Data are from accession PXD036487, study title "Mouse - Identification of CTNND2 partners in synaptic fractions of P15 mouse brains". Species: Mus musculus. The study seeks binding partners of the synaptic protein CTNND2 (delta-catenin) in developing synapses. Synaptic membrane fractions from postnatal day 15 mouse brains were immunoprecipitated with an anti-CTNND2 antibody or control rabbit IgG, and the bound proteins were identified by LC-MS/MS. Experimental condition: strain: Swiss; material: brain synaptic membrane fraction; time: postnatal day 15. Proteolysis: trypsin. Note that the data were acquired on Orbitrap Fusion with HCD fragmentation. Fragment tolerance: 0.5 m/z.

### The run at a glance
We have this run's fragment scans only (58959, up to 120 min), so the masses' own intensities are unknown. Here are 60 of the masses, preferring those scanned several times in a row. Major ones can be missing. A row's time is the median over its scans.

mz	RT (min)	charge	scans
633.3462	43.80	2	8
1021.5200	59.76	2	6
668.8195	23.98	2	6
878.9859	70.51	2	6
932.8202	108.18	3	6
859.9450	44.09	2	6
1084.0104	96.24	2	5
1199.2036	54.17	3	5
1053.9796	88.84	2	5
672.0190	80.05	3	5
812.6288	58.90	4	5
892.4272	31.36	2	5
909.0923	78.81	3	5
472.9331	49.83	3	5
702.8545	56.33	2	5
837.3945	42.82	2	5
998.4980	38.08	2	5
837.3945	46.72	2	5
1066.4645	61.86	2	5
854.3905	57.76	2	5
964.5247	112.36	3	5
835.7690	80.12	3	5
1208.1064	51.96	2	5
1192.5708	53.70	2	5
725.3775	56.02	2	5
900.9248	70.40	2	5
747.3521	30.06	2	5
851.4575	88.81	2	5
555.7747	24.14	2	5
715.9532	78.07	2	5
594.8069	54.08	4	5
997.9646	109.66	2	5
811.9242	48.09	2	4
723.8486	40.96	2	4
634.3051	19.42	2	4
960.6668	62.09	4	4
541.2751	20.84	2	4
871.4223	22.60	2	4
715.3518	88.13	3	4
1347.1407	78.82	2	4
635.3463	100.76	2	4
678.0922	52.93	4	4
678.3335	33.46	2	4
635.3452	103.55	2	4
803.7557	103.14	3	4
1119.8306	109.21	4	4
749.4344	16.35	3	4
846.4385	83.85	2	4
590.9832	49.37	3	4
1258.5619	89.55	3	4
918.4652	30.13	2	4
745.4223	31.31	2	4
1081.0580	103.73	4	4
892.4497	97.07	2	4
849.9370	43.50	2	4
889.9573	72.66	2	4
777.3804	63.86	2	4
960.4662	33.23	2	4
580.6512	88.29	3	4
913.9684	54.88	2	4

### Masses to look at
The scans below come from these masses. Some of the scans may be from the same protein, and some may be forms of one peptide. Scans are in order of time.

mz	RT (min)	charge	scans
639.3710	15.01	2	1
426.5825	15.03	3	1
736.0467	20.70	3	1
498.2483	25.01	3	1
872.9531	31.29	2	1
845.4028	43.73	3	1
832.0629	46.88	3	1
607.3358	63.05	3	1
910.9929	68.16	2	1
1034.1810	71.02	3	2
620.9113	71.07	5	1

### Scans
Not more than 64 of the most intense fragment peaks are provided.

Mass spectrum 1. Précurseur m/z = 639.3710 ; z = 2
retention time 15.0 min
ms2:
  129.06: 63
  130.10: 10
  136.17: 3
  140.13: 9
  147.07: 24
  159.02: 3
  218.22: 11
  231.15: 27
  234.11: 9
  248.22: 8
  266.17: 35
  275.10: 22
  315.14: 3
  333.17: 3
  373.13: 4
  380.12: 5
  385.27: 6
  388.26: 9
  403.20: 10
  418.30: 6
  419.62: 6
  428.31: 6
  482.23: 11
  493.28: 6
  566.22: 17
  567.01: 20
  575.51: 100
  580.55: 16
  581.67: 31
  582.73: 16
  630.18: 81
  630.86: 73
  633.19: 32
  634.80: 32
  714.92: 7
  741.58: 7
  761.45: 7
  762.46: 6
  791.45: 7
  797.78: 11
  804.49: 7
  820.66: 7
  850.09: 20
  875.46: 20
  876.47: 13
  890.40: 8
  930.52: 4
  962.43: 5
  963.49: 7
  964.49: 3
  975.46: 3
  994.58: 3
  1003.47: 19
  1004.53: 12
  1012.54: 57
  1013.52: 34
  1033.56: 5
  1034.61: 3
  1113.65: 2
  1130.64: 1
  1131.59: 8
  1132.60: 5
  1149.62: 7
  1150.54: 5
ID: KHHASISELKK (firm, 99%)
From: Protein 4.1 (Epb41, P48193)
Assigned peaks: 129.06 (y1-H2O), 147.07 (y1), 248.22 (b2-H2O), 266.17 (b2), 275.10 (y2), 385.27 (b3-H2O), 388.26 (y3), 403.20 (b3), 566.22 (b10^2 or y10-H2O^2), 575.51 (y10^2), 630.18 (precursor-H2O^2), 761.45 (b7), 804.49 (y7), 875.46 (y8), 876.47 (y8 iso1), 890.40 (b8), 975.46 (a9), 994.58 (y9-H2O), 1003.47 (b9), 1004.53 (b9 iso1), 1012.54 (y9), 1013.52 (y9 iso1), 1113.65 (b10-H2O), 1149.62 (y10), 1150.54 (y10 iso1)

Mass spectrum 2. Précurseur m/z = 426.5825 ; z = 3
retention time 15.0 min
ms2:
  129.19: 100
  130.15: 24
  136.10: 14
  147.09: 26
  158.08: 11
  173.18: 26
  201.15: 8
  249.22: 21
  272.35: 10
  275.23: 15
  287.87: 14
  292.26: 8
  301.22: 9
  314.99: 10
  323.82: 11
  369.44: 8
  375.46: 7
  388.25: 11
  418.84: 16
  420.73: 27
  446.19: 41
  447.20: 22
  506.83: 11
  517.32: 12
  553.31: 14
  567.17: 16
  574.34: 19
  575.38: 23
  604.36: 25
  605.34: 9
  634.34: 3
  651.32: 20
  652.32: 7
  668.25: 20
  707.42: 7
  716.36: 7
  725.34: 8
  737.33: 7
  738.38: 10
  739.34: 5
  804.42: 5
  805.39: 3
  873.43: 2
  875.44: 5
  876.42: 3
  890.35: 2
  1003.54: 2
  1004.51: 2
Same neutral mass as scan 1, in a different charge state and at about the same time. Shared peaks include scan 1's b8, b9, y1, y2, y3, y7, y8 and y10^2.
ID: KHHASISELKK (firm, 99%)
From: Protein 4.1 (Epb41, P48193)
Assigned peaks: 147.09 (y1), 272.35 (b5-H2O^2), 275.23 (y2), 388.25 (y3), 420.73 (precursor-H2O^3), 446.19 (b8^2), 506.83 (y9^2), 517.32 (y4), 575.38 (y10^2), 604.36 (y5), 605.34 (y5 iso1), 804.42 (y7), 805.39 (y7 iso1), 873.43 (b8-NH3), 875.44 (y8), 876.42 (y8 iso1), 890.35 (b8), 1003.54 (b9), 1004.51 (b9 iso1)

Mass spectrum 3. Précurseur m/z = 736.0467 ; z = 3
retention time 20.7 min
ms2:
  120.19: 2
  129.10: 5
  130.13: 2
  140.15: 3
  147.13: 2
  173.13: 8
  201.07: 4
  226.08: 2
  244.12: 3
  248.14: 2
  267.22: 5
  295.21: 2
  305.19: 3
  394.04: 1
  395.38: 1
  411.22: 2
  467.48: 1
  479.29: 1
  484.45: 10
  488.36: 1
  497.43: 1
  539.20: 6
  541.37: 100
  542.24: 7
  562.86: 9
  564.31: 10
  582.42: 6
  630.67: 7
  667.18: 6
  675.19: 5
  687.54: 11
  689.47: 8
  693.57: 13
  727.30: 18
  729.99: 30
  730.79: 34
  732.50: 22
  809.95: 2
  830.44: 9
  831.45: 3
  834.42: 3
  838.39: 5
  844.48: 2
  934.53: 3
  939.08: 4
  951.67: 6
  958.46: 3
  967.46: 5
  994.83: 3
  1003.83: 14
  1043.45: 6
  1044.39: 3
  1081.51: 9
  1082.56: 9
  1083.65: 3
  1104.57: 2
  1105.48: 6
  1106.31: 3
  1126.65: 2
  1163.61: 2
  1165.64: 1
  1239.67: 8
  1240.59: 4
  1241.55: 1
ID: SLEEERTPTPVHYKPHGTK (firm, 99%)
From: Large ribosomal subunit protein bL28m (Mrpl28, Q9D1B9)
Assigned peaks: 129.10 (y1-H2O), 173.13 (a2), 201.07 (b2), 248.14 (y2), 305.19 (y3), 484.45 (y8^2), 539.20 (y5), 582.42 (y10^2), 667.18 (y6), 687.54 (b18^3), 727.30 (b6-NH3), 729.99 (precursor-H2O^3), 809.95 (y14^2), 830.44 (y7), 831.45 (y7 iso1), 834.42 (b14^2), 939.08 (y16^2), 951.67 (b16^2), 967.46 (y8), 1003.83 (y17^2), 1043.45 (b9), 1044.39 (b9 iso1), 1163.61 (y10), 1239.67 (b11), 1240.59 (b11 iso1)

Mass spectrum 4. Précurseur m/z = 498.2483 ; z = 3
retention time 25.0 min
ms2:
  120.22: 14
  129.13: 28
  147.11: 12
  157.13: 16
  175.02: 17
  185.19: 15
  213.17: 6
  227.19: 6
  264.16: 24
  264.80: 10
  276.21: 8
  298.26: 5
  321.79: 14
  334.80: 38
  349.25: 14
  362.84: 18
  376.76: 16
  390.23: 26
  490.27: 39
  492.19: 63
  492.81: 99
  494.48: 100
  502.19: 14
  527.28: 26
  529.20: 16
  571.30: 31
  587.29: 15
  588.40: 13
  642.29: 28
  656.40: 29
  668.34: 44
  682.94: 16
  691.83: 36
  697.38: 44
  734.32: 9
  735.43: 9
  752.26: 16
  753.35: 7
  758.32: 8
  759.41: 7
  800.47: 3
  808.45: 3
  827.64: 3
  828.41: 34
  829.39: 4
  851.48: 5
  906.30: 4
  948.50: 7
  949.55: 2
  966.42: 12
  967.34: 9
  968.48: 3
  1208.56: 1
ID: EGVRYFVDHNTR (firm, 99%)
From: NEDD4-like E3 ubiquitin-protein ligase WWP1 (Wwp1, Q8BZZ3) (or a close relative)
Assigned peaks: 120.22 (Imm-F), 157.13 (y1-H2O), 175.02 (y1), 264.16 (y4^2), 276.21 (y2), 321.79 (y5^2), 376.76 (b6^2), 390.23 (y3), 492.19 (precursor-H2O^3), 527.28 (y4), 587.29 (b5-H2O), 642.29 (y5), 734.32 (b6-H2O), 752.26 (b6), 753.35 (b6 iso1), 851.48 (b7), 948.50 (b8-H2O), 949.55 (b8-H2O iso1), 966.42 (b8), 967.34 (b8 iso1)

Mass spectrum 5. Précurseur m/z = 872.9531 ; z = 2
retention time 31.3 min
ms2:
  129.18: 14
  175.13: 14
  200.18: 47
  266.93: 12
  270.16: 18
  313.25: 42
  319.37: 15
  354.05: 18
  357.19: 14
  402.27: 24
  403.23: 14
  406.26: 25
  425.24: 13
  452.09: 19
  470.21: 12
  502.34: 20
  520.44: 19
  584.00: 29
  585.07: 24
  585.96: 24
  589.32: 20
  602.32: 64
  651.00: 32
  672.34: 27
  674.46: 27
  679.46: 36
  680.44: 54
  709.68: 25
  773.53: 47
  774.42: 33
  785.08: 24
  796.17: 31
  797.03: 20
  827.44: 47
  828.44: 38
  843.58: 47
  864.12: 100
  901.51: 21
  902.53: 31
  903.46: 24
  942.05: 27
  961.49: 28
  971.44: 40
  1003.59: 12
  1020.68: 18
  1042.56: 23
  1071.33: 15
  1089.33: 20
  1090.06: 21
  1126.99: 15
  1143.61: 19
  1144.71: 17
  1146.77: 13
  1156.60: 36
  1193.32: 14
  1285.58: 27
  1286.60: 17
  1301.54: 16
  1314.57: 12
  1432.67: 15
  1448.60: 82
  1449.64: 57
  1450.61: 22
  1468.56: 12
ID: AQLFENAGSPKPVSSGR (firm, 99%)
From: Rho GTPase-activating protein 42 (Arhgap42, B2RQE8)
Assigned peaks: 175.13 (y1), 200.18 (b2), 313.25 (b3), 319.37 (y3), 406.26 (y4), 589.32 (b5), 602.32 (y6), 773.53 (y15^2), 827.44 (y8), 864.12 (precursor-H2O^2), 901.51 (b9-NH3), 971.44 (y10), 1042.56 (y11), 1143.61 (b11), 1156.60 (y12), 1285.58 (y13), 1286.60 (y13 iso1), 1432.67 (y14)

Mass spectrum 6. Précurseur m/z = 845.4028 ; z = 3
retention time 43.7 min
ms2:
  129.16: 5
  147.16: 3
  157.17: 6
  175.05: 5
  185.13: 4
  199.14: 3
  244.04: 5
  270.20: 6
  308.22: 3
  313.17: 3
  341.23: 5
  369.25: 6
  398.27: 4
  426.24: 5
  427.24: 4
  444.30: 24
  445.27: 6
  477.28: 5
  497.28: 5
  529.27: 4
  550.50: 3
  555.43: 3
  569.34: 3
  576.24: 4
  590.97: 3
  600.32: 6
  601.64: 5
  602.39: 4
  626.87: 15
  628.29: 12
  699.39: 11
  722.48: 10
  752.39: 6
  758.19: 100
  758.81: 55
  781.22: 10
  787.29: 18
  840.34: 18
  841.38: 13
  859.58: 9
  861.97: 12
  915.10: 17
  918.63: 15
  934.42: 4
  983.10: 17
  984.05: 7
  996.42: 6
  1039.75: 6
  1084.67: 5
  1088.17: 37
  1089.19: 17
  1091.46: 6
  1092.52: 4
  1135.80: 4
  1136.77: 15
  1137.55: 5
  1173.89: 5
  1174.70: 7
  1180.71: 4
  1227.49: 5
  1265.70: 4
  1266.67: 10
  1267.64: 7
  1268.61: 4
ID: SSSPPIEIQQNGDALHENGDPATR as its M+1 isotope (firm, 99%)
From: NEDD4-like E3 ubiquitin-protein ligase WWP1 (Wwp1, Q8BZZ3)
Assigned peaks: 147.16 (a2), 244.04 (b3-H2O), 341.23 (b4-H2O), 426.24 (y4-H2O), 444.30 (y4), 445.27 (y4 iso1), 555.43 (y10^2), 569.34 (b6), 590.97 (y11^2), 758.19 (y21^3), 787.29 (y22^3), 859.58 (y8), 861.97 (y16^2), 918.63 (y17^2), 983.10 (y18^2), 996.42 (y9), 1088.17 (y20^2), 1091.46 (y10-H2O), 1136.77 (y21^2)

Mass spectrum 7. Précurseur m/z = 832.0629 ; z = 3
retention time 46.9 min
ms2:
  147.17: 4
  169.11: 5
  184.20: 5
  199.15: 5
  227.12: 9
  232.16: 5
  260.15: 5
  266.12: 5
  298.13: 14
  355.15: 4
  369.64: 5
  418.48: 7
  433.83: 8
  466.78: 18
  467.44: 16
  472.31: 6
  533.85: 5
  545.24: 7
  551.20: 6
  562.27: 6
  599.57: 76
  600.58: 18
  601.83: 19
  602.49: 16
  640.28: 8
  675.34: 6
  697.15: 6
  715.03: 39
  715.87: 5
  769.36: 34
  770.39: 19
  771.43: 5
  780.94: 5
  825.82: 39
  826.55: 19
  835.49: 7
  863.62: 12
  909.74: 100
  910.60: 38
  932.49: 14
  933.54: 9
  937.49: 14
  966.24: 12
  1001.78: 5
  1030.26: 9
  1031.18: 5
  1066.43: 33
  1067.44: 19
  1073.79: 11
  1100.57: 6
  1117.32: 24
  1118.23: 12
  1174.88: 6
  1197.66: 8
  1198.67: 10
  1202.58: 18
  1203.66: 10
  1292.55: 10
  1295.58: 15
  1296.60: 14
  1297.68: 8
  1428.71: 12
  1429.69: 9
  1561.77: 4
ID: RGEEPAEPAEPEPTEAWKDLDK (good, 90%)
From: a variant or close relative of Protein 4.1 (Epb41, P48193)
Assigned peaks: 147.17 (y1), 433.83 (b8^2), 533.85 (b10^2), 551.20 (b5-H2O), 601.83 (y10^2), 640.28 (b6), 675.34 (y18^3), 715.03 (y12^2), 769.36 (b7), 770.39 (b7 iso1), 863.62 (y15^2), 937.49 (b9), 1066.43 (b10), 1067.44 (b10 iso1), 1117.32 (b20^2), 1174.88 (b21^2), 1202.58 (y10), 1203.66 (y10 iso1), 1292.55 (b12), 1428.71 (y12), 1429.69 (y12 iso1)

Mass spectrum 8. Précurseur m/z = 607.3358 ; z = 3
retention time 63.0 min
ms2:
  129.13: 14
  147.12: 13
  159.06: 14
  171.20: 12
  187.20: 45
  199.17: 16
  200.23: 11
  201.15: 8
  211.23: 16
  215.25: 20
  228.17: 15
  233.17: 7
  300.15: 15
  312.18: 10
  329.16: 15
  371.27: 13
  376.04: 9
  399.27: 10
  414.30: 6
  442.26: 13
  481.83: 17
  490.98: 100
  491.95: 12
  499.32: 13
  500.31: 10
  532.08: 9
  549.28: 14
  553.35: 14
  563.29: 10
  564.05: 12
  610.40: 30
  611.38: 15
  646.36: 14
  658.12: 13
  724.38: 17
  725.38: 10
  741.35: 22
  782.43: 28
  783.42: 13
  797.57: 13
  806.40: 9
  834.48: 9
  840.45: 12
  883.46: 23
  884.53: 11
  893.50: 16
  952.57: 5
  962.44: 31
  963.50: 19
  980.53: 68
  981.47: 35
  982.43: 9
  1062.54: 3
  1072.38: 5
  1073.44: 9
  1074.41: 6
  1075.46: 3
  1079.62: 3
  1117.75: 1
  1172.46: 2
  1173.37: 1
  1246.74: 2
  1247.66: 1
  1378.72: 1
ID: TLNINGQVPTGDGPPLVK (firm, 99%)
From: Protein 4.1 (Epb41, P48193)
Assigned peaks: 129.13 (y1-H2O), 147.12 (y1), 187.20 (a2), 215.25 (b2), 228.17 (y2-H2O), 312.18 (b3-NH3), 329.16 (b3), 371.27 (b7^2), 414.30 (a4), 442.26 (b4 or y9^2), 481.83 (y10-H2O^2), 490.98 (y10^2), 553.35 (y5), 610.40 (y6), 611.38 (y6 iso1), 724.38 (b7-NH3), 725.38 (y7), 741.35 (b7), 782.43 (y8), 783.42 (y8 iso1), 840.45 (b8), 883.46 (y9), 884.53 (y9 iso1), 980.53 (y10), 981.47 (y10 iso1), 1062.54 (y11-NH3), 1079.62 (y11), 1378.72 (y14)

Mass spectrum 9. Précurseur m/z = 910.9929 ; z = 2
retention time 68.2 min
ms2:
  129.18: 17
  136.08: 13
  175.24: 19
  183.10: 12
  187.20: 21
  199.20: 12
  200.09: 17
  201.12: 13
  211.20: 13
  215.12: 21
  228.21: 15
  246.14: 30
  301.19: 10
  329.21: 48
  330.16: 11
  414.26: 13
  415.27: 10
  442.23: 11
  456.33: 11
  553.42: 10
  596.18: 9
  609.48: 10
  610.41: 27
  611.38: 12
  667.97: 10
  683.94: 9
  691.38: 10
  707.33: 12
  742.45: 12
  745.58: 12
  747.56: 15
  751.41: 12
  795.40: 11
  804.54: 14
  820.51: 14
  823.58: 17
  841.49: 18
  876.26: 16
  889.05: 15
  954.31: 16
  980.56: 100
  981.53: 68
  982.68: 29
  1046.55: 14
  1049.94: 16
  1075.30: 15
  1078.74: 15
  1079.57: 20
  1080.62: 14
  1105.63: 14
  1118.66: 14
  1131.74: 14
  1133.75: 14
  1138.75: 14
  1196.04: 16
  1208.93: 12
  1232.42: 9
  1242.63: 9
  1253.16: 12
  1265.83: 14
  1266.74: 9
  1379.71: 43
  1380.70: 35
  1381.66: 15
Compared with scan 8, the neutral mass is about 0.99 Da heavier. Shared peaks include that scan's b2, b3, y5, y6, y10 and y11.
ID: TLNINGQ(+0.98)VPTGDGPPLVK (tentative, 60%); else TLNIN(+0.98)GQVPTGDGPPLVK (tentative, 40%)
The peaks do not settle the modification site.
From: Protein 4.1 (Epb41, P48193)
Assigned peaks for the leading candidate: 129.18 (y1-H2O), 187.20 (a2), 215.12 (b2), 228.21 (y2-H2O), 246.14 (y2), 301.19 (a3), 329.21 (b3), 414.26 (a4), 442.23 (b4), 456.33 (y4), 553.42 (y5), 610.41 (y6), 611.38 (y6 iso1), 742.45 (b7), 841.49 (b8), 980.56 (y10), 981.53 (y10 iso1), 1079.57 (y11), 1080.62 (y11 iso1), 1379.71 (y14), 1380.70 (y14 iso1)

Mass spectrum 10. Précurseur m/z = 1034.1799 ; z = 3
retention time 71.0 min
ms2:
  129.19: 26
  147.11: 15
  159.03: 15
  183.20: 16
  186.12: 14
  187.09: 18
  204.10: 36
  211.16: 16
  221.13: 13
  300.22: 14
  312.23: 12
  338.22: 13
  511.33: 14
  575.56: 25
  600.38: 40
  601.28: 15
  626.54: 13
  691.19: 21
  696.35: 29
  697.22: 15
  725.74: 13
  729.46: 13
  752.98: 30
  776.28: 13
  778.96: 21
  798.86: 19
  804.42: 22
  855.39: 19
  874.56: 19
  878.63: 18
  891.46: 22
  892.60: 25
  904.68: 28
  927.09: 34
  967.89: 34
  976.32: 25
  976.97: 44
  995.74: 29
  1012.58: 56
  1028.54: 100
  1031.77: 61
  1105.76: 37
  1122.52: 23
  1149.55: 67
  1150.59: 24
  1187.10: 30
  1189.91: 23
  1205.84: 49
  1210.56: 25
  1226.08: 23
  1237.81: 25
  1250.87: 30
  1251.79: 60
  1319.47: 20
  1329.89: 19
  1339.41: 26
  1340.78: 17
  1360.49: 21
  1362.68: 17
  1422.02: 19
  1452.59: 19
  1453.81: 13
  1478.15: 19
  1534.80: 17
ID: AEHSHELSFPQGAIFSNVHPSVEPGWLK (firm, 99%)
From: Rho GTPase-activating protein 42 (Arhgap42, B2RQE8)
Assigned peaks: 129.19 (y1-H2O), 147.11 (y1), 159.03 (Imm-W), 183.20 (b2-H2O), 338.22 (b3), 575.56 (y10^2), 600.38 (y5), 601.28 (y5 iso1), 691.19 (b6), 696.35 (b13^2), 725.74 (y13^2), 729.46 (y6), 752.98 (b14^2), 798.86 (y14^2), 804.42 (b7), 855.39 (y15^2), 891.46 (b8), 927.09 (b17^2), 976.32 (b18^2), 1012.58 (y9), 1028.54 (precursor-H2O^3), 1031.77 (y19^2), 1105.76 (y20^2), 1149.55 (y10), 1150.59 (y10 iso1), 1205.84 (y22^2), 1250.87 (b23^2), 1329.89 (y24-H2O^2), 1362.68 (y12), 1478.15 (b27^2)

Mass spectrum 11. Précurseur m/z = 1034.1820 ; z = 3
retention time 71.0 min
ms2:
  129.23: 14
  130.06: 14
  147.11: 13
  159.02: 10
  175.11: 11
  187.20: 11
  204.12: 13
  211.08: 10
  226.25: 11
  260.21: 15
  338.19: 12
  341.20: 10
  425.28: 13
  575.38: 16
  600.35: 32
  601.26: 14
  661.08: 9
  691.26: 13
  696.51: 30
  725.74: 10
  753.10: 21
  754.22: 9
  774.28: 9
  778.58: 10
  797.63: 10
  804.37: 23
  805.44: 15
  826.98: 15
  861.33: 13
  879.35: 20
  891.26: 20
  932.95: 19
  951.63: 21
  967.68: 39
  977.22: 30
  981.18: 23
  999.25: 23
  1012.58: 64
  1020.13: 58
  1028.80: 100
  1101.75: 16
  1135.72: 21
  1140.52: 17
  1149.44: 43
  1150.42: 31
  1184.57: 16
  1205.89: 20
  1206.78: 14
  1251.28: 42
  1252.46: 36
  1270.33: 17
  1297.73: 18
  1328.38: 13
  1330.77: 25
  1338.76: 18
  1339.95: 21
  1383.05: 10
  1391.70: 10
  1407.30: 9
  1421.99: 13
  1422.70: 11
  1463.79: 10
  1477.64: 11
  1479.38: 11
The same precursor as scan 10 and at about the same time. Shared peaks include scan 10's b13^2, b14^2, b23^2, y1, y5, y9, y10^2 and y22^2.
ID: AEHSHELSFPQGAIFSNVHPSVEPGWLK (firm, 99%)
From: Rho GTPase-activating protein 42 (Arhgap42, B2RQE8)
Assigned peaks: 130.06 (y1-NH3), 147.11 (y1), 159.02 (Imm-W), 260.21 (y2), 338.19 (b3), 425.28 (b4), 575.38 (y10^2), 600.35 (y5), 601.26 (y5 iso1), 661.08 (b12^2), 691.26 (b6), 696.51 (b13^2), 753.10 (b14^2), 804.37 (b7), 805.44 (b7 iso1), 891.26 (y16^2 or b8), 967.68 (y26^3 or b18-H2O^2), 1012.58 (y9), 1135.72 (b10), 1149.44 (y10 or y21^2), 1205.89 (y22^2), 1251.28 (b23^2), 1270.33 (y23^2), 1328.38 (b25^2), 1338.76 (y24^2), 1391.70 (b13), 1477.64 (b27^2)

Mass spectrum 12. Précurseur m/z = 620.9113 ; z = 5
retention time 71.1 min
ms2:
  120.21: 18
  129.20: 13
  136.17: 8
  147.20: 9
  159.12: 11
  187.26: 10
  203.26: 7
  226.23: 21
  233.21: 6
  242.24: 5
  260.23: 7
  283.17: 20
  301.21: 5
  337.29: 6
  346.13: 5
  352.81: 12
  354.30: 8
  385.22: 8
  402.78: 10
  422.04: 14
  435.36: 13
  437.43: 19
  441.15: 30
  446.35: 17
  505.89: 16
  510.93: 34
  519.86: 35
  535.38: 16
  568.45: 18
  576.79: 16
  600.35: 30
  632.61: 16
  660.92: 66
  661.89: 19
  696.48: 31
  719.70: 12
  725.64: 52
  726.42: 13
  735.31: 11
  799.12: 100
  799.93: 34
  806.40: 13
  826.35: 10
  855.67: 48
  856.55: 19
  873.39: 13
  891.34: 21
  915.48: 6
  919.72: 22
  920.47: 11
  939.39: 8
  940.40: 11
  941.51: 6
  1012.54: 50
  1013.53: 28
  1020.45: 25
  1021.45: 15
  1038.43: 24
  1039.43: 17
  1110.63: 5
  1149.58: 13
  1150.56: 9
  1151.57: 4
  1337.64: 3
Same neutral mass as scan 10, in a different charge state and at about the same time. The peaks in common include scan 10's b13^2, y1, y5, y9, y10, y13^2, y14^2 and y15^2.
ID: AEHSHELSFPQGAIFSNVHPSVEPGWLK (firm, 99%)
From: Rho GTPase-activating protein 42 (Arhgap42, B2RQE8)
Assigned peaks: 120.21 (Imm-F), 147.20 (y1), 159.12 (Imm-W), 242.24 (y2-H2O), 260.23 (y2), 346.13 (b6^2), 402.78 (b7^2), 446.35 (y3 or b8^2), 519.86 (b9^2), 568.45 (b10^2), 600.35 (y5), 632.61 (b11^2), 660.92 (b12^2), 696.48 (b13^2), 725.64 (y13^2), 799.12 (y14^2), 826.35 (b15^2), 855.67 (y15^2), 873.39 (b8-H2O), 891.34 (b8), 915.48 (y8), 919.72 (y17^2), 1012.54 (y9), 1013.53 (y9 iso1), 1020.45 (b9-H2O), 1021.45 (b9-H2O iso1), 1038.43 (b9), 1039.43 (b9 iso1), 1149.58 (y10), 1150.56 (y10 iso1)

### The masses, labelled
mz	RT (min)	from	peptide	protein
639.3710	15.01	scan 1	KHHASISELKK	Epb41
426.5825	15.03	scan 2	KHHASISELKK	Epb41
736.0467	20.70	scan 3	SLEEERTPTPVHYKPHGTK	Mrpl28
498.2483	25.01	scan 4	EGVRYFVDHNTR	Wwp1 (or a close relative)
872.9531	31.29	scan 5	AQLFENAGSPKPVSSGR	Arhgap42
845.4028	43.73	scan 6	SSSPPIEIQQNGDALHENGDPATR as its M+1 isotope	Wwp1
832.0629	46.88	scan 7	RGEEPAEPAEPEPTEAWKDLDK	a variant or close relative of Epb41
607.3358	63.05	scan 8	TLNINGQVPTGDGPPLVK	Epb41
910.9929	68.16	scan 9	TLNINGQ(+0.98)VPTGDGPPLVK (site uncertain)	Epb41
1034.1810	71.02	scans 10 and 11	AEHSHELSFPQGAIFSNVHPSVEPGWLK	Arhgap42
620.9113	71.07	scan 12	AEHSHELSFPQGAIFSNVHPSVEPGWLK	Arhgap42

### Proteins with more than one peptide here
- Scans 1, 2, 7, 8 and 9: 3 peptides of Protein 4.1 (Epb41, P48193) or of its close relatives.
- Scans 4 and 6: 2 peptides of NEDD4-like E3 ubiquitin-protein ligase WWP1 (Wwp1, Q8BZZ3). These scans cover residues 153-176 and 505-516 of its 918 residues. 1 of the peptides could also come from a close relative.
- Scans 5, 10, 11 and 12: 2 peptides of Rho GTPase-activating protein 42 (Arhgap42, B2RQE8). These scans cover residues 770-786 and 796-823 of its 841 residues.